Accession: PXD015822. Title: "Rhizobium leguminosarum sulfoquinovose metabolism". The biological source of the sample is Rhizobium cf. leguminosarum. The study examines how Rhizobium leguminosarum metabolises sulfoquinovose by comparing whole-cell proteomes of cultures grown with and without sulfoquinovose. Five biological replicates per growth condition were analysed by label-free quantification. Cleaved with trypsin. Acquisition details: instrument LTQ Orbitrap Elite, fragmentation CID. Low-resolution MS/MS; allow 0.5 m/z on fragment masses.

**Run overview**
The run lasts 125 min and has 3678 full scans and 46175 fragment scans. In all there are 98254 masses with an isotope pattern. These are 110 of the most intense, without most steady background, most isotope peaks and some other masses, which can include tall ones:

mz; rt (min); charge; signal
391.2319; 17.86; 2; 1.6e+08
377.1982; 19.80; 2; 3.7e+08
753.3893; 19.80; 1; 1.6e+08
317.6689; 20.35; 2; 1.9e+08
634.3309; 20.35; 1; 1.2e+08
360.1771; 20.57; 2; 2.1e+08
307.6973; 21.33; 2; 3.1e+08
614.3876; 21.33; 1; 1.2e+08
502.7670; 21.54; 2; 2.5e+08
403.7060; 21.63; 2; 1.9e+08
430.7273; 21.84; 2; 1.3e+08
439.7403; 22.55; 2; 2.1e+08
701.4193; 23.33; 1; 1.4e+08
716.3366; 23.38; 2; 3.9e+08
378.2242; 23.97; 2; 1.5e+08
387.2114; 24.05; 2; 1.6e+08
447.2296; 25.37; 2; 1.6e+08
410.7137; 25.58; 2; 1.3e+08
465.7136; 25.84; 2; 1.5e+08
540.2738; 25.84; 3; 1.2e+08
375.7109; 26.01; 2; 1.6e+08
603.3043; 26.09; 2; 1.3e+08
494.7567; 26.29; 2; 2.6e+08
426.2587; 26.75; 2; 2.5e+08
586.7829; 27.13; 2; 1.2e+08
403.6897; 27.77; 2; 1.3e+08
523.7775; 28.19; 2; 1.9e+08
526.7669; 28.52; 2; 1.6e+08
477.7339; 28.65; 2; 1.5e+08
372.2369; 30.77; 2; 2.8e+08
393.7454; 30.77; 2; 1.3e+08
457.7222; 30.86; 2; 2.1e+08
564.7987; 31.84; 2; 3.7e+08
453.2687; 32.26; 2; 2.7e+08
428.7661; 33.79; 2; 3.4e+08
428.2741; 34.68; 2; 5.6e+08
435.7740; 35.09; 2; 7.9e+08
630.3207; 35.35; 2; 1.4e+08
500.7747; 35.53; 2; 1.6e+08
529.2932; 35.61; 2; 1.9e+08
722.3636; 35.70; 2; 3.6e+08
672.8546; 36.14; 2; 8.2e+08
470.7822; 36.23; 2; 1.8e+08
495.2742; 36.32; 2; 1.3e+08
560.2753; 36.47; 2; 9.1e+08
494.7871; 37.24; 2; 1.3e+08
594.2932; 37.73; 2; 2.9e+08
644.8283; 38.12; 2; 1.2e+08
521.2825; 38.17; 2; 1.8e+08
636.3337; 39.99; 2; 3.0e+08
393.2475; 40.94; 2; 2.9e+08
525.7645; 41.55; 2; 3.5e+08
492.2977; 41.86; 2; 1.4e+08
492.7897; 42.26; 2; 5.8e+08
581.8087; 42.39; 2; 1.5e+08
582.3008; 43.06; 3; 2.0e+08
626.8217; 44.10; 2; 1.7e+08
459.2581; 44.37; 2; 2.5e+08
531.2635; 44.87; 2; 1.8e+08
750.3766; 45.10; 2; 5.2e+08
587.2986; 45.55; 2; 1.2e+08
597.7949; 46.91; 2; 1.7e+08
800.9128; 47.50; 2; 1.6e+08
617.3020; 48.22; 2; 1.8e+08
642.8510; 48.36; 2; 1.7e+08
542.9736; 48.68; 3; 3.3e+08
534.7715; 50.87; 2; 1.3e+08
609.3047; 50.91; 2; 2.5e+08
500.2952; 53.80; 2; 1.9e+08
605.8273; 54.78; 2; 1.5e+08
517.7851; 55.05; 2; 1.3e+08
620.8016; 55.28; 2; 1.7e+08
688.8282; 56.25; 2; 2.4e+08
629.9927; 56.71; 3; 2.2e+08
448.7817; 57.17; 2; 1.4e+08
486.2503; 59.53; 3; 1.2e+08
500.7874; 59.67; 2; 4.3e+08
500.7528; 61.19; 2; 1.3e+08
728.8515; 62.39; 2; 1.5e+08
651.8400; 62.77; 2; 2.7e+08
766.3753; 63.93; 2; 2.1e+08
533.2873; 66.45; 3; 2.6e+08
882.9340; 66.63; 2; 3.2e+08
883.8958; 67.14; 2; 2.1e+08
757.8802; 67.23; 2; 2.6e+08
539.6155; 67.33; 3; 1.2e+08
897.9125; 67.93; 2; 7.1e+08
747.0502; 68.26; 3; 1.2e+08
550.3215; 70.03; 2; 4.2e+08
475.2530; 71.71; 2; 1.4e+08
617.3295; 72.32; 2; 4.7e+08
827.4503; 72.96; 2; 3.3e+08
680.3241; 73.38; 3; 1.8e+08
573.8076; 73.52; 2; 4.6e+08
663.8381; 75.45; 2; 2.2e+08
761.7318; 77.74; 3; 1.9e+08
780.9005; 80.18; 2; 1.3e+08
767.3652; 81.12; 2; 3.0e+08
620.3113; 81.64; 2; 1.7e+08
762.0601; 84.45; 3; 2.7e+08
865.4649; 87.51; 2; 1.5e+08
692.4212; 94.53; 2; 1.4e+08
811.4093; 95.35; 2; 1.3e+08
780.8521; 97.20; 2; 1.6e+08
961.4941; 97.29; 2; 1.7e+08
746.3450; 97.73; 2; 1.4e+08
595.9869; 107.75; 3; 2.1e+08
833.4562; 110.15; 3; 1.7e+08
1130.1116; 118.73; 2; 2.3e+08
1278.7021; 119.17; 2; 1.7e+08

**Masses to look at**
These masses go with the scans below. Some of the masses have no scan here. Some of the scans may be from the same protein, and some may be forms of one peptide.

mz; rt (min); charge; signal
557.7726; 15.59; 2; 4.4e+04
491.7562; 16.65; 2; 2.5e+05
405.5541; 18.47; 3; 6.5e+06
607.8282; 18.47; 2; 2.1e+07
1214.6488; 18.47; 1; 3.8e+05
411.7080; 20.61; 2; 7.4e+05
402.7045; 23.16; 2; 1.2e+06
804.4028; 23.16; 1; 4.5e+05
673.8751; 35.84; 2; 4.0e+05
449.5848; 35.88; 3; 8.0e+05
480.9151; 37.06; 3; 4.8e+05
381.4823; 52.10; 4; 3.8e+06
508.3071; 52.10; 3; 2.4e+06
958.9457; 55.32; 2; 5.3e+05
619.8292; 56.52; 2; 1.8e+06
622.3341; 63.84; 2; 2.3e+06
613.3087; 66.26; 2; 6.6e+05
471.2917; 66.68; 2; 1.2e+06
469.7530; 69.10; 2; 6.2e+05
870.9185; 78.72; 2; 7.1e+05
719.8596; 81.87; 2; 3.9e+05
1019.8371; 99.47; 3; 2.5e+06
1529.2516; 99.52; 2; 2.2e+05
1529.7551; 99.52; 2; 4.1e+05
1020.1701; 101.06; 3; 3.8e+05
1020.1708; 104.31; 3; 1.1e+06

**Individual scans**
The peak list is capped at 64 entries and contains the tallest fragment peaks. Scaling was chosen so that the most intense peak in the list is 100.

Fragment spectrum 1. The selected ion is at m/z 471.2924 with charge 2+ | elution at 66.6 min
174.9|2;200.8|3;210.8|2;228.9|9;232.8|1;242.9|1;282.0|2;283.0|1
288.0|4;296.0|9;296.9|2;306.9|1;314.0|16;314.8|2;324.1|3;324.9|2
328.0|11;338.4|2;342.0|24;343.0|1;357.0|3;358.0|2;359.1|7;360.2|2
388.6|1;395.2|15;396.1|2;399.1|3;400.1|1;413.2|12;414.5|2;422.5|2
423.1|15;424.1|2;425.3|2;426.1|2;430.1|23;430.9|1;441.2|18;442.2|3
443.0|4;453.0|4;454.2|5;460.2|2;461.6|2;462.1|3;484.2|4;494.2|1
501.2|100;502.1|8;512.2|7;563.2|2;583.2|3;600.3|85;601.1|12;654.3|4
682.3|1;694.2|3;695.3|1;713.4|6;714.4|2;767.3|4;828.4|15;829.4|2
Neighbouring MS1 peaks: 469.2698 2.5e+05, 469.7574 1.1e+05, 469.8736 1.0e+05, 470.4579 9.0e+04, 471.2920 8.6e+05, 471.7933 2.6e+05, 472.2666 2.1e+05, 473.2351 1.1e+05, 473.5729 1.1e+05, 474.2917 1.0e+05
Likeliest peptide: LN(deam)LVAAAIR, probability 98%
Peak assignments: {"174.9": "y1", "228.9": "b2", "288.0": "y2", "314.0": "a3", "324.1": "b3-H2O", "342.0": "b3", "357.0": "y7 2+", "359.1": "y3", "360.2": "y3 M+1", "413.2": "y4-NH3 or a4", "423.1": "b4-H2O", "430.1": "y4", "441.2": "b4", "442.2": "b4 M+1", "501.2": "y5", "502.1": "y5 M+1", "512.2": "b5", "583.2": "b6", "600.3": "y6", "601.1": "y6 M+1", "654.3": "b7", "713.4": "y7", "714.4": "y7 M+1", "767.3": "b8", "828.4": "y8", "829.4": "y8 M+1"}

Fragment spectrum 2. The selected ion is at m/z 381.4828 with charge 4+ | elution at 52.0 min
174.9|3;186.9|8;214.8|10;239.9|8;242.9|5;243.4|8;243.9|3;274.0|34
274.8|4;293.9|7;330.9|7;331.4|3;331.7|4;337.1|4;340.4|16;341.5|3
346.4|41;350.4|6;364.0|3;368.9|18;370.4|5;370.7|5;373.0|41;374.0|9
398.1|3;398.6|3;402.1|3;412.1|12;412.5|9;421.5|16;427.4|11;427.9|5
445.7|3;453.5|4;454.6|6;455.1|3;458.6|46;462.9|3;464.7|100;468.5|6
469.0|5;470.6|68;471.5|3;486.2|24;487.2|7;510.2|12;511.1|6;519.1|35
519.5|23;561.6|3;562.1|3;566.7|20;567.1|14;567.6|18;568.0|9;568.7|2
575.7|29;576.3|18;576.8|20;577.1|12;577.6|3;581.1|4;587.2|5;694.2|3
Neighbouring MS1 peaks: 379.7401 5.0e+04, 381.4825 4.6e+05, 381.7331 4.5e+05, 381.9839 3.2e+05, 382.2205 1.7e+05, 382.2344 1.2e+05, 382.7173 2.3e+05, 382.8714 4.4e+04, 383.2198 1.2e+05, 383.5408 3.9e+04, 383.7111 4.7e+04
Likeliest peptide: IEKPFAHLTIVVR, probability 99%
Peak assignments: {"174.9": "y1", "214.8": "a2", "242.9": "b2", "274.0": "y2", "373.0": "y3", "374.0": "y3 M+1", "412.1": "b7 2+", "470.6": "y12 3+", "486.2": "y4", "487.2": "y4 M+1", "510.2": "b9-H2O 2+", "519.1": "b9 2+", "566.7": "b10-H2O 2+", "575.7": "b10 2+"}

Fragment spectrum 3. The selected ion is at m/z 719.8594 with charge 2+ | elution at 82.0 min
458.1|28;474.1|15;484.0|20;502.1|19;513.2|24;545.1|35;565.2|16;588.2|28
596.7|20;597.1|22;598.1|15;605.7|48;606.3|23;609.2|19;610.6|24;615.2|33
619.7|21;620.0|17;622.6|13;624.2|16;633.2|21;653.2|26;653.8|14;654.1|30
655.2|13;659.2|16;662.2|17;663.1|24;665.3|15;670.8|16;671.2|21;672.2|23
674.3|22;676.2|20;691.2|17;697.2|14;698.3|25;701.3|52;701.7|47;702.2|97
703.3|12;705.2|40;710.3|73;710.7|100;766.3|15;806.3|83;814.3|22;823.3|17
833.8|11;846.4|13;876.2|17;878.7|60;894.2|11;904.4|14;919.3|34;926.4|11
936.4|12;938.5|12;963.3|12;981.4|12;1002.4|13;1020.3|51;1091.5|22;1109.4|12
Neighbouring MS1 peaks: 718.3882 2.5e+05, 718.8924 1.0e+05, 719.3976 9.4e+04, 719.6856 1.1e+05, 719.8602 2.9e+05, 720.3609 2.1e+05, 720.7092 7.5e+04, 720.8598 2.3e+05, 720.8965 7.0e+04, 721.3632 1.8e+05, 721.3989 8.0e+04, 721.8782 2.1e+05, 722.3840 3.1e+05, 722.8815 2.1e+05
Likeliest peptide: LSFATLTC(cam)SPWR, probability 99%
Peak assignments: {"458.1": "y3", "502.1": "b5-H2O", "545.1": "y4", "615.2": "b6-H2O", "619.7": "y10 2+", "633.2": "b6", "705.2": "y5", "710.7": "precursor-H2O 2+", "806.3": "y6", "919.3": "y7", "963.3": "b9-H2O", "981.4": "b9", "1002.4": "y8-H2O", "1020.3": "y8", "1091.5": "y9"}

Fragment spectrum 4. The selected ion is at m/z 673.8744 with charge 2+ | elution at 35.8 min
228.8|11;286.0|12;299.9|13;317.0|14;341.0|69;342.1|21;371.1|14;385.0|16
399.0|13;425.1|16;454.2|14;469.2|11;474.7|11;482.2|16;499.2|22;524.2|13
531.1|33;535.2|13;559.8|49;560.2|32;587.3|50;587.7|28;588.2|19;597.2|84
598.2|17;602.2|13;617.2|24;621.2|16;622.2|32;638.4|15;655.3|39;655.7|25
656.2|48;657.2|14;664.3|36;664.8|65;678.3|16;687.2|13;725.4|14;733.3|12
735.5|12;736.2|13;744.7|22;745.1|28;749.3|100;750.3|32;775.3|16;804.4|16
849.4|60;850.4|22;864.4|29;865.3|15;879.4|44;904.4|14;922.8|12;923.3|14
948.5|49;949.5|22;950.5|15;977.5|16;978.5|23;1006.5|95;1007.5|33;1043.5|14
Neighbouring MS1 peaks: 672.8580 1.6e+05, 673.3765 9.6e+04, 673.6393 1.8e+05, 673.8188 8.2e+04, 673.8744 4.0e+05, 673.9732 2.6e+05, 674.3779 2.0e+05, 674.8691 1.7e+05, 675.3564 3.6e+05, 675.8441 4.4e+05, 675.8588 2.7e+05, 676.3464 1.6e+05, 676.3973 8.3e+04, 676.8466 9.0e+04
Likeliest peptide: IDAVVNLSGHPPK, probability 99%
Peak assignments: {"341.0": "y3", "399.0": "b4", "474.7": "y9 2+", "535.2": "y5", "559.8": "y11 2+", "617.2": "y12 2+", "622.2": "y6", "664.8": "precursor-H2O 2+", "725.4": "b7", "735.5": "y7", "849.4": "y8", "850.4": "y8 M+1", "948.5": "y9", "949.5": "y9 M+1", "978.5": "a10", "1006.5": "b10", "1007.5": "b10 M+1"}

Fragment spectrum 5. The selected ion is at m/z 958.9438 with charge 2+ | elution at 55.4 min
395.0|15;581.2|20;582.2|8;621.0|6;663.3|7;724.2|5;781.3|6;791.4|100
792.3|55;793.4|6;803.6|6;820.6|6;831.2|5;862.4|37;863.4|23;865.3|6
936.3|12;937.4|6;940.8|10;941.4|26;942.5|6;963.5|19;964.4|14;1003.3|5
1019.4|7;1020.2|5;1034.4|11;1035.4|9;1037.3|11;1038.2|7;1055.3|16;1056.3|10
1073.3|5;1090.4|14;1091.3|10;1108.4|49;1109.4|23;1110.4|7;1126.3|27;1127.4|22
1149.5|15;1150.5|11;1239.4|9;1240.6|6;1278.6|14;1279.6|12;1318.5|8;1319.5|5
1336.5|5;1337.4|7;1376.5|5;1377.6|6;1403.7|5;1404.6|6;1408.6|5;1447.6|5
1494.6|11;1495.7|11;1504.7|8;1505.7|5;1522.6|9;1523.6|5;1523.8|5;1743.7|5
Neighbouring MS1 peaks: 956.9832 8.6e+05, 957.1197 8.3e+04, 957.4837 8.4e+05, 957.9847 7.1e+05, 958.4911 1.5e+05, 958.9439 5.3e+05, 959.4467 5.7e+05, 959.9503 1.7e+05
Likeliest peptide: TSAYSEEDATAPISVYGR, probability 99%
Peak assignments: {"395.0": "y3 or a4", "581.2": "y5", "582.2": "y5 M+1", "621.0": "b6-H2O", "791.4": "y7", "792.3": "y7 M+1", "862.4": "y8", "863.4": "y8 M+1", "865.3": "b8-H2O", "936.3": "b9-H2O", "937.4": "b9-H2O M+1", "963.5": "y9", "964.4": "y9 M+1", "1034.4": "y10", "1035.4": "y10 M+1", "1037.3": "b10-H2O", "1038.2": "b10-H2O M+1", "1055.3": "b10", "1056.3": "b10 M+1", "1108.4": "b11-H2O", "1109.4": "b11-H2O M+1", "1126.3": "b11", "1127.4": "b11 M+1", "1149.5": "y11", "1150.5": "y11 M+1", "1278.6": "y12", "1279.6": "y12 M+1", "1318.5": "b13-H2O", "1319.5": "b13-H2O M+1", "1336.5": "b13", "1494.6": "y14", "1495.7": "y14 M+1", "1504.7": "b15-H2O", "1505.7": "b15-H2O M+1", "1522.6": "b15", "1523.6": "b15 M+1"}

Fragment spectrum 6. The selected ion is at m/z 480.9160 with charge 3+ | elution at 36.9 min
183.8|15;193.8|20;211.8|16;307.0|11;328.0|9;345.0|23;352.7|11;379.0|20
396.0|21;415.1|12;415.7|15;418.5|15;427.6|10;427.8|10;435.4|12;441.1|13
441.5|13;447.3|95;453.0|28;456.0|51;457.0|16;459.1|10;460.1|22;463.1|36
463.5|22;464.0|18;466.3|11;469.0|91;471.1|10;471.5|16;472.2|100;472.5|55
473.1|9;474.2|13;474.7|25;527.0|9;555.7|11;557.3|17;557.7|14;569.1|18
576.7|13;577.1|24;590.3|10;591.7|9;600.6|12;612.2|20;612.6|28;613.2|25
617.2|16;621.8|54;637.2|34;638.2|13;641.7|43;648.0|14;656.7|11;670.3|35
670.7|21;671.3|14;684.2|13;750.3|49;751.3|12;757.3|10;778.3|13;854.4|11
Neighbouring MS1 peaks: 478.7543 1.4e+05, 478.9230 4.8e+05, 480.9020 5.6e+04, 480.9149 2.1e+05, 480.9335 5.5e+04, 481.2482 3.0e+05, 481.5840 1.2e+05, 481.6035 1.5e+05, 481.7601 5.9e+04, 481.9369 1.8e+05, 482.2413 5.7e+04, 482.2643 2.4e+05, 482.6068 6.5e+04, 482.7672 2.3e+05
Likeliest peptide: TPETALASTLGHDK, probability 99%
Peak assignments: {"328.0": "b3", "379.0": "y7 2+", "415.1": "y8 2+ or y12 3+", "447.3": "y13 3+", "456.0": "y4", "457.0": "y4 M+1", "471.5": "y9 2+", "557.3": "y11 2+", "569.1": "y5", "590.3": "b12 2+", "613.2": "b6", "621.8": "y12 2+", "648.0": "b13 2+", "670.3": "y6", "684.2": "b7", "757.3": "y7"}

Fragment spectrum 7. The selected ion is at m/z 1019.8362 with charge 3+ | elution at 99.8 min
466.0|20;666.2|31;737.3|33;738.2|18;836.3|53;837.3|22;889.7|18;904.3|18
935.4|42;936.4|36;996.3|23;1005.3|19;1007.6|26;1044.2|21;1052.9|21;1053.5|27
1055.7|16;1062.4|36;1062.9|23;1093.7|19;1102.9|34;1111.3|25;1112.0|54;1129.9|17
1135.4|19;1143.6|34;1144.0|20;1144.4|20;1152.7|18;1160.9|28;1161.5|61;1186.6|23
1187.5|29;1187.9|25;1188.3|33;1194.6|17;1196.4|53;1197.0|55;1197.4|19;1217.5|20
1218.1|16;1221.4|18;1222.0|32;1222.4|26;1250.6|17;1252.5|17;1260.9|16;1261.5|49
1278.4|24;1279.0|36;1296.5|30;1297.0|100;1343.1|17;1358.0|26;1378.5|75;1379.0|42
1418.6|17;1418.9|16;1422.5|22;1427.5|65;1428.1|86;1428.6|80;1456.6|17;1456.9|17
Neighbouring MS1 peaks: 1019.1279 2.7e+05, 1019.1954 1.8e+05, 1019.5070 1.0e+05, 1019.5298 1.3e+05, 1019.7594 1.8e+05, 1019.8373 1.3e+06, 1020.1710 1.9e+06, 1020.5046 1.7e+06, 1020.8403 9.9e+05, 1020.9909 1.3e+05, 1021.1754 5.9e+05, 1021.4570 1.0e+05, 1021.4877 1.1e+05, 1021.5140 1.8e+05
Likeliest peptide: TLESAIANAENNHDLDVDSLVVAEAYVGK, probability 99%
Peak assignments: {"466.0": "y4", "666.2": "y6", "737.3": "y7", "738.2": "y7 M+1", "836.3": "y8", "837.3": "y8 M+1", "904.3": "b17 2+", "935.4": "y9", "1005.3": "b19 2+", "1052.9": "b20-H2O 2+", "1062.4": "b20 2+", "1112.0": "b21 2+", "1129.9": "y21 2+", "1135.4": "y11", "1161.5": "b22 2+", "1186.6": "y22 2+", "1187.5": "b23-H2O 2+", "1197.0": "b23 2+", "1222.0": "y23 2+", "1250.6": "y12", "1261.5": "b24 2+", "1279.0": "y24 2+", "1297.0": "b25 2+", "1358.0": "y26 2+", "1378.5": "b26 2+", "1418.6": "b27-H2O 2+", "1422.5": "y27 2+", "1428.1": "b27 2+", "1456.6": "b28 2+"}

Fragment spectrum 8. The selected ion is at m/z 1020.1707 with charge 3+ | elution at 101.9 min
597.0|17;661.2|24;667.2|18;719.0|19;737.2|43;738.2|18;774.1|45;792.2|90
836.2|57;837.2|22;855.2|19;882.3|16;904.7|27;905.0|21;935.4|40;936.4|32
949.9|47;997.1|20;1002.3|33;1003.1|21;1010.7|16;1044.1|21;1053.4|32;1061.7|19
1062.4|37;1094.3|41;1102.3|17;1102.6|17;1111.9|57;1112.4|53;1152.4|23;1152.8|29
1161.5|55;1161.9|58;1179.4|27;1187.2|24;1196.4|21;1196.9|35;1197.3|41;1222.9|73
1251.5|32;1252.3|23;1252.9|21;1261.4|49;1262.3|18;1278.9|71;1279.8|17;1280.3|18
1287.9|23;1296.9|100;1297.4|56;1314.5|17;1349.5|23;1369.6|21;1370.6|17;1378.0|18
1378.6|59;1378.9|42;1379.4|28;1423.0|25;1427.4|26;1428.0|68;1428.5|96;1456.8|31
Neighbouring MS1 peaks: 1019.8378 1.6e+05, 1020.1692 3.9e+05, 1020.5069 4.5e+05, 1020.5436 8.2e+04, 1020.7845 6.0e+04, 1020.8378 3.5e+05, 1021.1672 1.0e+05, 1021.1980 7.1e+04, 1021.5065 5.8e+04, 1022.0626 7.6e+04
Likeliest peptide: TLESAIANAEN(deam)NHDLDVDSLVVAEAYVGK, probability 30%; TLESAIAN(deam)AENNHDLDVDSLVVAEAYVGK, probability 25%; TLESAIANAENN(deam)HDLDVDSLVVAEAYVGK, probability 25%; another sequence or form, probability 20%
Peak assignments under the best match: {"737.2": "y7", "738.2": "y7 M+1", "836.2": "y8", "837.2": "y8 M+1", "855.2": "b16 2+", "904.7": "b17 2+", "935.4": "y9", "1062.4": "b20 2+", "1094.3": "y20 2+", "1111.9": "b21 2+", "1161.9": "b22 2+", "1187.2": "y22 2+", "1197.3": "b23 2+", "1222.9": "y23 2+", "1261.4": "b24 2+", "1278.9": "y24 2+", "1296.9": "b25 2+", "1314.5": "y25 2+", "1349.5": "y13 or b13-NH3", "1369.6": "b26-H2O 2+", "1378.6": "b26 2+", "1423.0": "y27 2+", "1428.5": "b27 2+", "1456.8": "b28 2+"}

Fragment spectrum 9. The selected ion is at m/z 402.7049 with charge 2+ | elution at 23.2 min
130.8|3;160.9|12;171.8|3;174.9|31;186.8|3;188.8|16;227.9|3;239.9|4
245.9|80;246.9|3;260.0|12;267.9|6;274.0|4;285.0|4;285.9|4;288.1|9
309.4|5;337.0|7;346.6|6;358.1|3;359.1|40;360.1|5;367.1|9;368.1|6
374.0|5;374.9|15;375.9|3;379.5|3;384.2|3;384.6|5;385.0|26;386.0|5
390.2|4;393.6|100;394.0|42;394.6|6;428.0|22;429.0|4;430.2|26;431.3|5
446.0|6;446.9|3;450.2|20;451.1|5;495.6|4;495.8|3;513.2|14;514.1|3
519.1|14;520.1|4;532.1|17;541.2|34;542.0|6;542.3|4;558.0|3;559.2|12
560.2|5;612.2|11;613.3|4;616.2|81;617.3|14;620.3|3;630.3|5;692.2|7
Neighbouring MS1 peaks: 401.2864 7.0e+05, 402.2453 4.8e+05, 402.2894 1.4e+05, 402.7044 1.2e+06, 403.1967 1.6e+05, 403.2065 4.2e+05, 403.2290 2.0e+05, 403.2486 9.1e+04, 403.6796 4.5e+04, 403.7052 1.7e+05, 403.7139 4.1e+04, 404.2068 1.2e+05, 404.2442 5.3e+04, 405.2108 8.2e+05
Likeliest peptide: GMGEAIAR, probability 99%
Peak assignments: {"160.9": "a2", "174.9": "y1", "188.8": "b2", "227.9": "b3-H2O", "245.9": "b3 or y2", "359.1": "y3", "360.1": "y3 M+1", "374.9": "b4", "375.9": "b4 M+1", "393.6": "precursor-H2O 2+", "428.0": "b5-H2O", "429.0": "b5-H2O M+1", "430.2": "y4", "431.3": "y4 M+1", "446.0": "b5", "541.2": "b6-H2O or y5-H2O", "559.2": "y5", "560.2": "y5 M+1", "612.2": "b7-H2O", "613.3": "b7-H2O M+1", "616.2": "y6", "617.3": "y6 M+1", "630.3": "b7"}

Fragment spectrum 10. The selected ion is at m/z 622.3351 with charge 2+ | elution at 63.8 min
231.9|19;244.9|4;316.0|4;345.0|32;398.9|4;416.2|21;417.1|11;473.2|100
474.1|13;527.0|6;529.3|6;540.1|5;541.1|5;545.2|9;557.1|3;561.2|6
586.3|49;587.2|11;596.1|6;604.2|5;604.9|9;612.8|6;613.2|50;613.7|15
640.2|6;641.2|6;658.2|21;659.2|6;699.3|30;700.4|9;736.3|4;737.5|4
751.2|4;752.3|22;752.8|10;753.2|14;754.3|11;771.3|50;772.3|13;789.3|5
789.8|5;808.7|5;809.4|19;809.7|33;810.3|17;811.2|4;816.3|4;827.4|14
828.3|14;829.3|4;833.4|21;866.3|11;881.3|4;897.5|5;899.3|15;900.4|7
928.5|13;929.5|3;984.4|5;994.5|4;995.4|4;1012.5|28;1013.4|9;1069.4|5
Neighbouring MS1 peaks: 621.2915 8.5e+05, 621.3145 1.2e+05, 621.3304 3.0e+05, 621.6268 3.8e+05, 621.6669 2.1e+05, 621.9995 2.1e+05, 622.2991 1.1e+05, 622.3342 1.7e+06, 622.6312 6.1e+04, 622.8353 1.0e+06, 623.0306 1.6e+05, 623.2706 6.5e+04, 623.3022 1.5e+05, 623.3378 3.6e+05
Likeliest peptide: GEETQLLGALGR, probability 99%
Peak assignments: {"231.9": "y2", "316.0": "b3", "345.0": "y3", "416.2": "y4", "417.1": "b4", "473.2": "y5", "474.1": "y5 M+1", "527.0": "b5-H2O", "529.3": "y10 2+", "545.2": "b5", "586.3": "y6", "587.2": "y6 M+1", "613.2": "precursor-H2O 2+", "640.2": "b6-H2O", "641.2": "b6-NH3", "658.2": "b6", "659.2": "b6 M+1", "699.3": "y7", "700.4": "y7 M+1", "771.3": "b7", "772.3": "b7 M+1", "809.4": "y8-H2O", "827.4": "y8", "881.3": "b9-H2O", "899.3": "b9", "900.4": "b9 M+1", "928.5": "y9", "929.5": "y9 M+1", "984.4": "a10", "994.5": "b10-H2O", "1012.5": "b10", "1013.4": "b10 M+1", "1069.4": "b11"}

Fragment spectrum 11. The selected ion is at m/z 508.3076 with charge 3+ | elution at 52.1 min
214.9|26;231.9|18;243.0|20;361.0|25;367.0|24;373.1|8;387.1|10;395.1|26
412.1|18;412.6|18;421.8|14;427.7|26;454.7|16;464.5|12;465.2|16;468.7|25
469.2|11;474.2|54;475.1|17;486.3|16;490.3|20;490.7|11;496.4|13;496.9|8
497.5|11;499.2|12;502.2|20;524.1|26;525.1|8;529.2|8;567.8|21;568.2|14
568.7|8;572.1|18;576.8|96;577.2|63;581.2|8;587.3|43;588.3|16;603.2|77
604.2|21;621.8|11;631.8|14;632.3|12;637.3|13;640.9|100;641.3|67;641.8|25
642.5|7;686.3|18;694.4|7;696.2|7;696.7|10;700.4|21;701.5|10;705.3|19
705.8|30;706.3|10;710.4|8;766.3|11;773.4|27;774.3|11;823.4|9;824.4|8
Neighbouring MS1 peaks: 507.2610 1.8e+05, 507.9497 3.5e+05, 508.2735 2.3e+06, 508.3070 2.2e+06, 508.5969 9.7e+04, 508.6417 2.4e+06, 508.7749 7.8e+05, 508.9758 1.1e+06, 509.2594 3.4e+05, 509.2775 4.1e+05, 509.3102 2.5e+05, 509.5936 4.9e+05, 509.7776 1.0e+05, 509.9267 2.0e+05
Same neutral mass as scan 2, in a different charge state and at about the same time. Recurring here: scan 2's b2, b7 2+, y3 and y4.
Likeliest peptide: IEKPFAHLTIVVR, probability 99%
Peak assignments: {"243.0": "b2", "373.1": "y3", "412.1": "b7 2+", "454.7": "y8 2+", "486.3": "y4", "576.8": "y10 2+", "587.3": "y5", "588.3": "y5 M+1", "640.9": "y11 2+", "686.3": "b6", "696.2": "y12-H2O 2+", "700.4": "y6", "701.5": "y6 M+1", "705.8": "y12 2+", "823.4": "b7"}

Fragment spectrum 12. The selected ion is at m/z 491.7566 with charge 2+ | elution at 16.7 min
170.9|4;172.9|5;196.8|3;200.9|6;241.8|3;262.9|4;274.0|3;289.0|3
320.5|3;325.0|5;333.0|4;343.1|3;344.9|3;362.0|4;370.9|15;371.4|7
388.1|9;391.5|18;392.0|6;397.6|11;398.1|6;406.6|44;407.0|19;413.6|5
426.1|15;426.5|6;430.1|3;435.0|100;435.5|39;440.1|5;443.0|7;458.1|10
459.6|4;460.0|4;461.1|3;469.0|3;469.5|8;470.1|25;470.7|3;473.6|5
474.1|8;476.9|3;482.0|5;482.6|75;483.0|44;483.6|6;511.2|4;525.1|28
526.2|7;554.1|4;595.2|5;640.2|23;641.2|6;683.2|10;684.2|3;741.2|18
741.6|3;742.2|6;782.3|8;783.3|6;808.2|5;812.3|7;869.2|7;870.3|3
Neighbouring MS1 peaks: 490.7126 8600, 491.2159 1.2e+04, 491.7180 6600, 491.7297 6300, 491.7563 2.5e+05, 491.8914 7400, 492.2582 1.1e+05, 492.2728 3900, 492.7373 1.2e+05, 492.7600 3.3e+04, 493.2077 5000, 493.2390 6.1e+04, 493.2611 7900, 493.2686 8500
Likeliest peptide: IGATDHNVR, probability 99%
Peak assignments: {"274.0": "y2", "325.0": "b4-H2O", "343.1": "b4", "370.9": "y6 2+ or y3-NH3", "388.1": "y3", "397.6": "y7-H2O 2+", "406.6": "y7 2+", "426.1": "y8-H2O 2+", "430.1": "a5", "435.0": "y8 2+", "440.1": "b5-H2O", "458.1": "b5", "482.6": "precursor-H2O 2+", "525.1": "y4", "526.2": "y4 M+1", "595.2": "b6", "640.2": "y5", "641.2": "y5 M+1", "741.2": "y6", "808.2": "b8", "812.3": "y7", "869.2": "y8", "870.3": "y8 M+1"}

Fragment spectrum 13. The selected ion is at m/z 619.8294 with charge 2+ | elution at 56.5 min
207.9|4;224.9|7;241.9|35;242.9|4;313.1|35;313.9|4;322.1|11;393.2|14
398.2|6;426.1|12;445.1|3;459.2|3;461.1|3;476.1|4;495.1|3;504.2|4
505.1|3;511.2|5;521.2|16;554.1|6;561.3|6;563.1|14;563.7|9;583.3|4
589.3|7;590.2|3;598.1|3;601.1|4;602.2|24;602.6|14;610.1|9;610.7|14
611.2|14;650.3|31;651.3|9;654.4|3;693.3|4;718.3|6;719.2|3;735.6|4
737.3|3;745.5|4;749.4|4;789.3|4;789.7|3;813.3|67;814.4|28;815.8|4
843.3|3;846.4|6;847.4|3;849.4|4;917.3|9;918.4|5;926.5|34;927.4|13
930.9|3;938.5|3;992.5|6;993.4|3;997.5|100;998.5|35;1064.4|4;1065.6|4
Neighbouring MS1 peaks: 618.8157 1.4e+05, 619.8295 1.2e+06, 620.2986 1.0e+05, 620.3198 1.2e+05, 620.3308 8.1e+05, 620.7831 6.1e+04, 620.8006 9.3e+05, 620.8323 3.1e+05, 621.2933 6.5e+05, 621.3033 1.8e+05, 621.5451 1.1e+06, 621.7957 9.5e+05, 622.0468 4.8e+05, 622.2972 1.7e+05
Likeliest peptide: LQALYEQAFR, probability 99%
Peak assignments: {"241.9": "b2", "313.1": "b3", "322.1": "y2", "393.2": "y3", "398.2": "a4", "426.1": "b4", "504.2": "y4-NH3", "521.2": "y4", "561.3": "a5", "563.1": "y9 2+", "589.3": "b5", "590.2": "b5 M+1", "610.7": "precursor-H2O 2+", "650.3": "y5", "651.3": "y5 M+1", "718.3": "b6", "719.2": "b6 M+1", "813.3": "y6", "814.4": "y6 M+1", "846.4": "b7", "847.4": "b7 M+1", "917.3": "b8", "918.4": "b8 M+1", "926.5": "y7", "927.4": "y7 M+1", "997.5": "y8", "998.5": "y8 M+1", "1064.4": "b9", "1065.6": "b9 M+1"}

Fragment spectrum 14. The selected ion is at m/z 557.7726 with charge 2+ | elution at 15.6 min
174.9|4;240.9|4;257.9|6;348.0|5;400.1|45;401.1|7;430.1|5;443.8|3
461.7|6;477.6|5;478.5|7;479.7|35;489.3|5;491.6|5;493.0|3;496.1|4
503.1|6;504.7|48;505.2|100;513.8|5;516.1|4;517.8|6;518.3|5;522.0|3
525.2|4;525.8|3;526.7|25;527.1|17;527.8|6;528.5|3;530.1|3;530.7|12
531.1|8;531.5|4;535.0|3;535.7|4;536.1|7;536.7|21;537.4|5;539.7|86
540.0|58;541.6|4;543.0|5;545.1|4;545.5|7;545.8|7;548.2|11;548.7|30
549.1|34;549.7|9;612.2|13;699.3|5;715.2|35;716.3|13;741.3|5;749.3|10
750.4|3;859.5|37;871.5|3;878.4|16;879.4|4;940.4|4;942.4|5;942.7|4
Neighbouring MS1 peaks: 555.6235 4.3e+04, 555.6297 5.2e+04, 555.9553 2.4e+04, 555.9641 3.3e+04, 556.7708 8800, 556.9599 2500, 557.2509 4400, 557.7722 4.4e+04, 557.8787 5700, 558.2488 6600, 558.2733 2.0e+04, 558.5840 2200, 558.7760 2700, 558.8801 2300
Likeliest peptide: HVEHPDPQR, probability 90%
Peak assignments: {"174.9": "y1", "348.0": "b3-H2O", "400.1": "y3", "401.1": "y3 M+1", "503.1": "b4", "549.1": "precursor-H2O 2+", "612.2": "y5", "715.2": "b6", "716.3": "b6 M+1", "749.3": "y6", "750.4": "y6 M+1", "878.4": "y7", "879.4": "y7 M+1", "940.4": "b8"}

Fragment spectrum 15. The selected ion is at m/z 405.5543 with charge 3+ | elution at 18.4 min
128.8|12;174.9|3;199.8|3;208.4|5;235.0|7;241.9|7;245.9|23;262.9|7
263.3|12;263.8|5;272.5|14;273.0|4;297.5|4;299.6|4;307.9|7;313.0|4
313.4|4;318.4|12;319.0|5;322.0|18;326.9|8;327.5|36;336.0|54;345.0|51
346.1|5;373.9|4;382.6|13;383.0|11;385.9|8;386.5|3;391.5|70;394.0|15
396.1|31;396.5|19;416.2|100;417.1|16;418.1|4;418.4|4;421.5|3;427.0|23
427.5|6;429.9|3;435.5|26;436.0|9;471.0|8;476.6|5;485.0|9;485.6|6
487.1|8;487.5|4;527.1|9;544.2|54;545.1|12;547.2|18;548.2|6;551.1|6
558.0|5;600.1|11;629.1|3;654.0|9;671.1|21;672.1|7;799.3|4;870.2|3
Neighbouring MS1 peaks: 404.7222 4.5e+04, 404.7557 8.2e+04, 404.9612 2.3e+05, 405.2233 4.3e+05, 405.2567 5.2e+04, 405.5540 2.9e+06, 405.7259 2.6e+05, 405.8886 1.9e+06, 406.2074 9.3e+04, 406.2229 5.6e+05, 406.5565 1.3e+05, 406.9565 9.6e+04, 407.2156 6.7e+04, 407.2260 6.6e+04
Likeliest peptide: LKDNEAQAVAR, probability 99%
Peak assignments: {"245.9": "y2", "272.5": "y5 2+", "307.9": "y6 2+", "327.5": "b6-H2O 2+ or b6-NH3 2+", "336.0": "b6 2+", "345.0": "y3", "391.5": "b7-H2O 2+ or b7-NH3 2+", "416.2": "y4", "417.1": "y4 M+1", "435.5": "b8 2+", "471.0": "b4", "485.0": "b9 2+", "487.1": "y9 2+", "527.1": "y5-NH3", "544.2": "y5", "545.1": "y5 M+1", "551.1": "y10 2+", "600.1": "b5", "671.1": "b6", "672.1": "b6 M+1", "799.3": "b7", "870.2": "b8"}

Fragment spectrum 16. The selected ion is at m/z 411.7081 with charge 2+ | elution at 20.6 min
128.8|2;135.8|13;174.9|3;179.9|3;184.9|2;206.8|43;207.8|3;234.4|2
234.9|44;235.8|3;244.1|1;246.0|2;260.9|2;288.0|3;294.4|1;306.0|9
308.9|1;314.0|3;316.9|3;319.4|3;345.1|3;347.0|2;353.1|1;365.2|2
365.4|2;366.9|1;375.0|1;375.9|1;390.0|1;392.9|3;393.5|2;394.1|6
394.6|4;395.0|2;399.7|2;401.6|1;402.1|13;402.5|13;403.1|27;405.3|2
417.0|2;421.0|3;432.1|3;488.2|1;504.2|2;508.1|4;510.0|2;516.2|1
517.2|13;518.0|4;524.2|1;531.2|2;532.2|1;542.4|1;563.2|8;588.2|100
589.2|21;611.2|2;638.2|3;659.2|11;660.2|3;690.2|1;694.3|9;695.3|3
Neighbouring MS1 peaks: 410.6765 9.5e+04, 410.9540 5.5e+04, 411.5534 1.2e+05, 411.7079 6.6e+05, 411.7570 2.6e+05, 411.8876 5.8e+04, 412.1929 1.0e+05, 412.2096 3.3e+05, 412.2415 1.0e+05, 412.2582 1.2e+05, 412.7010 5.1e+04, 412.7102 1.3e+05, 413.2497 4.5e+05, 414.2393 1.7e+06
Likeliest peptide: YAADNIR, probability 99%
Peak assignments: {"174.9": "y1", "206.8": "a2", "234.9": "b2", "306.0": "b3", "402.1": "y3", "402.5": "precursor-H2O 2+", "421.0": "b4", "517.2": "y4", "588.2": "y5", "589.2": "y5 M+1", "659.2": "y6", "660.2": "y6 M+1"}

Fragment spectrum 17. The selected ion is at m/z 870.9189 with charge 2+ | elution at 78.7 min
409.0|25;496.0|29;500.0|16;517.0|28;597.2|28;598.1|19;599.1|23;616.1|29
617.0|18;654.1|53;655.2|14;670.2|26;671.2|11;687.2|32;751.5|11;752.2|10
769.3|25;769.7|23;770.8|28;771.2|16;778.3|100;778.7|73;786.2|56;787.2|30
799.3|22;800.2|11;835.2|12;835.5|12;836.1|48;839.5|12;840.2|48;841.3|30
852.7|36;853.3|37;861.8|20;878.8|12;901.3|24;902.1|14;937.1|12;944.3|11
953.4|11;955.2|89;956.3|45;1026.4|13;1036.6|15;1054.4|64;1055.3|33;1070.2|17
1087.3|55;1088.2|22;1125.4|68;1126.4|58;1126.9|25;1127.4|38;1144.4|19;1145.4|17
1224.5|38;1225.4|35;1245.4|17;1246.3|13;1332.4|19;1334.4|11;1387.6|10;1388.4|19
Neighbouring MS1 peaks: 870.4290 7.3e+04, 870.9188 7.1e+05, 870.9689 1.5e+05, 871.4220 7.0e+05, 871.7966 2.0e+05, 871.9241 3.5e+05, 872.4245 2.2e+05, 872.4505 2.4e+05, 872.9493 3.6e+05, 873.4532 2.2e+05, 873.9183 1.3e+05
Likeliest peptide: ANPAYVAVDWGTSSFR, probability 99%
Peak assignments: {"409.0": "y3", "496.0": "y4", "500.0": "b5-NH3", "517.0": "b5", "597.2": "y5", "599.1": "b6-NH3", "616.1": "b6", "654.1": "y6", "655.2": "y6 M+1", "670.2": "b7-NH3", "671.2": "b7-NH3 M+1", "687.2": "b7", "769.3": "b8-NH3 or y14-H2O 2+", "778.3": "y14 2+", "786.2": "b8", "787.2": "b8 M+1", "835.2": "y15 2+", "840.2": "y7", "841.3": "y7 M+1", "861.8": "precursor-H2O 2+", "901.3": "b9", "955.2": "y8", "956.3": "y8 M+1", "1054.4": "y9", "1055.3": "y9 M+1", "1087.3": "b10", "1088.2": "b10 M+1", "1125.4": "y10", "1126.4": "y10 M+1", "1144.4": "b11", "1145.4": "b11 M+1", "1224.5": "y11", "1225.4": "y11 M+1", "1245.4": "b12", "1246.3": "b12 M+1", "1332.4": "b13", "1387.6": "y12"}

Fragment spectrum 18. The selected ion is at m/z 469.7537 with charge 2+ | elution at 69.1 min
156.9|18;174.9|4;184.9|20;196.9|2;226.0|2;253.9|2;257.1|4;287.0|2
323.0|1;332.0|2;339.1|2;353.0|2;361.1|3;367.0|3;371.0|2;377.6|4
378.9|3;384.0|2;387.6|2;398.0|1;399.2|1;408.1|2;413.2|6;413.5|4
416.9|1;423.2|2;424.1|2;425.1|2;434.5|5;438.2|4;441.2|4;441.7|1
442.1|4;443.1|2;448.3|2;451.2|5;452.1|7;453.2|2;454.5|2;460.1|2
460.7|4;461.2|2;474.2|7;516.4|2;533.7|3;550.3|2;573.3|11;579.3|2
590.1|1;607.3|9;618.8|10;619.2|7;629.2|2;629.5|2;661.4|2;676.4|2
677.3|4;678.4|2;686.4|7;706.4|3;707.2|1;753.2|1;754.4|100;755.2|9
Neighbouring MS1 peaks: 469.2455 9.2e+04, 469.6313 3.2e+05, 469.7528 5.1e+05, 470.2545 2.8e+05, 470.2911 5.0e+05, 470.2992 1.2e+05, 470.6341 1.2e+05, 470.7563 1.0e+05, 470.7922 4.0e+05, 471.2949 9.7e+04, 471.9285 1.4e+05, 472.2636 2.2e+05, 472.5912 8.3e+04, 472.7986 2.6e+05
Likeliest peptide: AIFDLTMK, probability 60%; another sequence or form, probability 40%
Peak assignments: {"156.9": "a2", "184.9": "b2", "332.0": "b3", "361.1": "y3-H2O", "474.2": "y4-H2O", "607.3": "y5", "661.4": "b6", "754.4": "y6", "755.2": "y6 M+1"}

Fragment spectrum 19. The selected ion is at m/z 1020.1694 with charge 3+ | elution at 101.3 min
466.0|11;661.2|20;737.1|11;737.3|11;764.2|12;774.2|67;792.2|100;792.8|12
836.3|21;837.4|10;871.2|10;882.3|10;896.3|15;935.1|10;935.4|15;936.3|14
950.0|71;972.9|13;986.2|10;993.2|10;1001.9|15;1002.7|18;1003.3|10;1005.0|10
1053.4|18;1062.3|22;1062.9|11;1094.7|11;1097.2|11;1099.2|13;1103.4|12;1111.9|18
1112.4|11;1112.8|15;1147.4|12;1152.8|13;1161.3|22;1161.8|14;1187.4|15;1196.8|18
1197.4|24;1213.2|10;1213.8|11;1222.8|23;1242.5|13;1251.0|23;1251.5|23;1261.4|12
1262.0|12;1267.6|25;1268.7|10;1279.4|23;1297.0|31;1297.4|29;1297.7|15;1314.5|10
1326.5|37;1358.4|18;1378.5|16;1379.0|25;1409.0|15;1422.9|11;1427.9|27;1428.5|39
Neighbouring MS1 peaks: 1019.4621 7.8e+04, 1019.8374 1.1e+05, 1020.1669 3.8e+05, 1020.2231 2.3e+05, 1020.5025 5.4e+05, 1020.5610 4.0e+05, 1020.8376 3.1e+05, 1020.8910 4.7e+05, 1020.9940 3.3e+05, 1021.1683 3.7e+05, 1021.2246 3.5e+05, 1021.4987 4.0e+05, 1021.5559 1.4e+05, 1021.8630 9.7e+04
Likeliest peptide: TLESAIANAENN(deam)HDLDVDSLVVAEAYVGK, probability 40%; TLESAIANAEN(deam)NHDLDVDSLVVAEAYVGK, probability 35%; another sequence or form, probability 25%
Peak assignments under the best match: {"737.3": "y7", "792.2": "y22 3+", "836.3": "y8", "837.4": "y8 M+1", "935.4": "y9", "972.9": "y18 2+", "1062.9": "b20 2+", "1094.7": "y20 2+", "1111.9": "b21 2+", "1161.8": "b22 2+", "1187.4": "y22 2+", "1197.4": "b23 2+", "1222.8": "y23 2+", "1262.0": "b24 2+", "1279.4": "y24 2+", "1297.0": "b25 2+", "1314.5": "y25 2+", "1358.4": "y26 2+", "1379.0": "b26 2+", "1422.9": "y27 2+", "1428.5": "b27 2+"}

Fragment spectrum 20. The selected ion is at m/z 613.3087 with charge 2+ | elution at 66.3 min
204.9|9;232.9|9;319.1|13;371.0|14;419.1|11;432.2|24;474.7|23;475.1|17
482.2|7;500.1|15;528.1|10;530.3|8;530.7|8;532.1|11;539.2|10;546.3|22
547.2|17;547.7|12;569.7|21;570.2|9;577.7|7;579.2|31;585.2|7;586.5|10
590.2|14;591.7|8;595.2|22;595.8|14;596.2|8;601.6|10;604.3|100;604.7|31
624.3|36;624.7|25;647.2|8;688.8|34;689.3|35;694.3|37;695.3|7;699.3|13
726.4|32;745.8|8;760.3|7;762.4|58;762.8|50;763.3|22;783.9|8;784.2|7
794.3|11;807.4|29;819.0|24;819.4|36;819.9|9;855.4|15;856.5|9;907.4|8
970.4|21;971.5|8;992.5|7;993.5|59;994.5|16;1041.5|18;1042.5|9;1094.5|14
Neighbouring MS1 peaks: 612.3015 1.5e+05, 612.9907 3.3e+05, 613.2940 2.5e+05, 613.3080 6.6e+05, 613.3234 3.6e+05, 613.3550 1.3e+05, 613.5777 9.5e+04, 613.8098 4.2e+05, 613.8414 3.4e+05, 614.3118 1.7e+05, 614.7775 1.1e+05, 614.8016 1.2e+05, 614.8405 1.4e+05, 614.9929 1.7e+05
Likeliest peptide: MTGELFDVVSK, probability 99%
Peak assignments: {"232.9": "b2", "419.1": "b4", "432.2": "y4", "532.1": "b5", "547.2": "y5", "547.7": "y10 2+", "604.3": "precursor-H2O 2+", "694.3": "y6", "695.3": "y6 M+1", "794.3": "b7", "807.4": "y7", "992.5": "b9", "993.5": "y9", "994.5": "y9 M+1", "1094.5": "y10"}

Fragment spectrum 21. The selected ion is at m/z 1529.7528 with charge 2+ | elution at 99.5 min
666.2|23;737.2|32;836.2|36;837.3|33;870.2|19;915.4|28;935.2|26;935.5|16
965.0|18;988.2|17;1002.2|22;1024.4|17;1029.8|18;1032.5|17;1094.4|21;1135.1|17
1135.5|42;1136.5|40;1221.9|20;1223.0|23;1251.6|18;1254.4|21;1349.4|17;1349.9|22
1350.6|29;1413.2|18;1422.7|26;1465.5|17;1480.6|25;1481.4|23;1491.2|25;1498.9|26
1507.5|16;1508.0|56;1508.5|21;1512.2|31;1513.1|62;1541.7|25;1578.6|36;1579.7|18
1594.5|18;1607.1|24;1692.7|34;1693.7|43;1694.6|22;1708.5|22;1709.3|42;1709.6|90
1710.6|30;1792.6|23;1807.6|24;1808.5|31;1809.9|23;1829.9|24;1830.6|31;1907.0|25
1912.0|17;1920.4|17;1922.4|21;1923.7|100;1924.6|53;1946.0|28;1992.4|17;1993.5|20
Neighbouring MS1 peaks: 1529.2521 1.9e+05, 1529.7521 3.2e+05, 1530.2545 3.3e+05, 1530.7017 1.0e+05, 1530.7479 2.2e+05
Likeliest peptide: TLESAIANAENNHDLDVDSLVVAEAYVGK at M+1, probability 30%; TLESAIANAENN(deam)HDLDVDSLVVAEAYVGK, probability 25%; TLESAIANAEN(deam)NHDLDVDSLVVAEAYVGK, probability 15%; TLESAIAN(deam)AENNHDLDVDSLVVAEAYVGK, probability 15%
Peak assignments under the best match: {"666.2": "y6", "737.2": "y7", "836.2": "y8", "915.4": "y17 2+", "935.2": "y9", "1135.5": "y11", "1221.9": "y23 2+", "1349.4": "y13", "1480.6": "b14", "1692.7": "y16", "1693.7": "y16 M+1", "1708.5": "b16", "1807.6": "b17", "1808.5": "b17 M+1", "1829.9": "y17"}

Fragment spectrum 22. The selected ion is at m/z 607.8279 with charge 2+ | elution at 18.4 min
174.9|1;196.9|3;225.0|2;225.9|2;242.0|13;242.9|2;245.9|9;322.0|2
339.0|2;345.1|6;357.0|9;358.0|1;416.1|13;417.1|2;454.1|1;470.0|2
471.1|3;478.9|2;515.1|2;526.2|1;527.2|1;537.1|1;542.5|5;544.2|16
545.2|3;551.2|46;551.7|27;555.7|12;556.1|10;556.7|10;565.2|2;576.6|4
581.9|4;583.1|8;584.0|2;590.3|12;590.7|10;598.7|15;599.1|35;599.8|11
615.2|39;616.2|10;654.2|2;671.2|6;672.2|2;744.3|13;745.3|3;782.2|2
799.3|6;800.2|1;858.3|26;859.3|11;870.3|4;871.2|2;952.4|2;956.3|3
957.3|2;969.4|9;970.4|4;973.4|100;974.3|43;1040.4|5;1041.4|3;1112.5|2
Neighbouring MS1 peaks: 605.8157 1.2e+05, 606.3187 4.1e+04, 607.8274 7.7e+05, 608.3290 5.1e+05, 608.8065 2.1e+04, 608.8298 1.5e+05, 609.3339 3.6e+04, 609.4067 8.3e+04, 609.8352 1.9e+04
The same neutral mass as scan 15, at another charge and at about the same time. Recurring here: scan 15's b6, b7, b8, y2, y3, y4, y5 and y10 2+.
Likeliest peptide: LKDNEAQAVAR, probability 99%
Peak assignments: {"242.0": "b2", "245.9": "y2", "339.0": "b3-H2O", "345.1": "y3", "357.0": "b3", "358.0": "b3 M+1", "416.1": "y4", "417.1": "y4 M+1", "454.1": "b4-NH3", "471.1": "b4", "544.2": "y5", "545.2": "y5 M+1", "551.2": "y10 2+", "583.1": "b5-NH3", "584.0": "b5-NH3 M+1", "599.1": "precursor-H2O 2+", "615.2": "y6", "616.2": "y6 M+1", "671.2": "b6", "672.2": "b6 M+1", "744.3": "y7", "745.3": "y7 M+1", "799.3": "b7", "800.2": "b7 M+1", "858.3": "y8", "859.3": "y8 M+1", "870.3": "b8", "871.2": "b8 M+1", "952.4": "b9-NH3", "956.3": "y9-NH3", "957.3": "y9-NH3 M+1", "969.4": "b9", "970.4": "b9 M+1", "973.4": "y9", "974.3": "y9 M+1", "1040.4": "b10", "1041.4": "b10 M+1"}

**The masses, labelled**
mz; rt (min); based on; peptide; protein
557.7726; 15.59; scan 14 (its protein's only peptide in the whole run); HVEHPDPQR; ROK family protein (A0A2Z4YX04) (rests on one peptide)
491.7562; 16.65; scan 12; IGATDHNVR; adenine deaminase (A0A179B996)
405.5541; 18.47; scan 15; LKDNEAQAVAR; rplV
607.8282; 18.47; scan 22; LKDNEAQAVAR; rplV
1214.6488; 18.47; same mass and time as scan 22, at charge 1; LKDNEAQAVAR; rplV
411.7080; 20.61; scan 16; YAADNIR; 3-oxoacyl-ACP reductase (A0A179C0V1)
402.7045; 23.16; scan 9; GMGEAIAR; 3-oxoacyl-ACP reductase (A0A179C0V1)
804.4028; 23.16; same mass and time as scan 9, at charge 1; GMGEAIAR; 3-oxoacyl-ACP reductase (A0A179C0V1)
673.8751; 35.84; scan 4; IDAVVNLSGHPPK; 3-oxoacyl-ACP reductase (A0A179C0V1)
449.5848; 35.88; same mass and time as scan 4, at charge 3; IDAVVNLSGHPPK; 3-oxoacyl-ACP reductase (A0A179C0V1)
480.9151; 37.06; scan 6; TPETALASTLGHDK; adenine deaminase (A0A179B996)
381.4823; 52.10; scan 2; IEKPFAHLTIVVR; rplV
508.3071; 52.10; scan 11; IEKPFAHLTIVVR; rplV
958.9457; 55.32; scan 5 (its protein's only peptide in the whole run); TSAYSEEDATAPISVYGR; dTDP-4-dehydrorhamnose reductase (A0A179B863) (rests on one peptide)
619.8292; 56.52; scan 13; LQALYEQAFR; 2-dehydro-3-deoxygalactonokinase (A0A7Y2RAX3)
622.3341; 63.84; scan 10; GEETQLLGALGR; 2-dehydro-3-deoxygalactonokinase (A0A7Y2RAX3)
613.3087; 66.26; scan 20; MTGELFDVVSK; 2-dehydro-3-deoxygalactonokinase (A0A7Y2RAX3)
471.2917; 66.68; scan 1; LN(deam)LVAAAIR; rplV
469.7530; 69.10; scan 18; AIFDLTMK (uncertain); 3-oxoacyl-ACP reductase (A0A179C0V1), if the peptide is right
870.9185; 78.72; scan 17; ANPAYVAVDWGTSSFR; 2-dehydro-3-deoxygalactonokinase (A0A7Y2RAX3)
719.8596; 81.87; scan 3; LSFATLTC(cam)SPWR; adenine deaminase (A0A179B996)
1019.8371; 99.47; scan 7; TLESAIANAENNHDLDVDSLVVAEAYVGK; rplV
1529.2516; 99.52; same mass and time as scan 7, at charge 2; TLESAIANAENNHDLDVDSLVVAEAYVGK; rplV
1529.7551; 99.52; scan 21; TLESAIANAENNHDLDVDSLVVAEAYVGK at M+1 (uncertain); rplV
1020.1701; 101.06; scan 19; TLESAIANAENN(deam)HDLDVDSLVVAEAYVGK (only a guess); rplV, if the peptide is right
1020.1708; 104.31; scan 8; TLESAIANAEN(deam)NHDLDVDSLVVAEAYVGK (only a guess); rplV, if the peptide is right

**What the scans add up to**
- Scans 1, 2, 7, 11, 15, 21 and 22: 4 peptides of Large ribosomal subunit protein uL22 (rplV, A0A4R0A780, Rhizobium laguerreae). These scans cover residues 10-20, 29-37, 62-90 and 108-120 of its 129 residues. Scans 8 and 19 may belong here too.
- Scans 3, 6 and 12: 3 peptides of adenine deaminase (A4U53_09250, A0A179B996, Rhizobium leguminosarum). These scans cover residues 356-364, 532-545 and 634-645 of its 672 residues.
- Scans 4, 9 and 16: 3 peptides of 3-oxoacyl-ACP reductase (A4U53_11375, A0A179C0V1, Rhizobium leguminosarum). These scans cover residues 17-24, 78-90 and 167-173 of its 236 residues. Scan 18 may belong here too.
- Scans 10, 13, 17 and 20: 4 peptides of 2-dehydro-3-deoxygalactonokinase (HLI17_30185, A0A7Y2RAX3, Rhizobium laguerreae). These scans cover residues 2-17, 124-135, 167-177 and 267-276 of its 305 residues.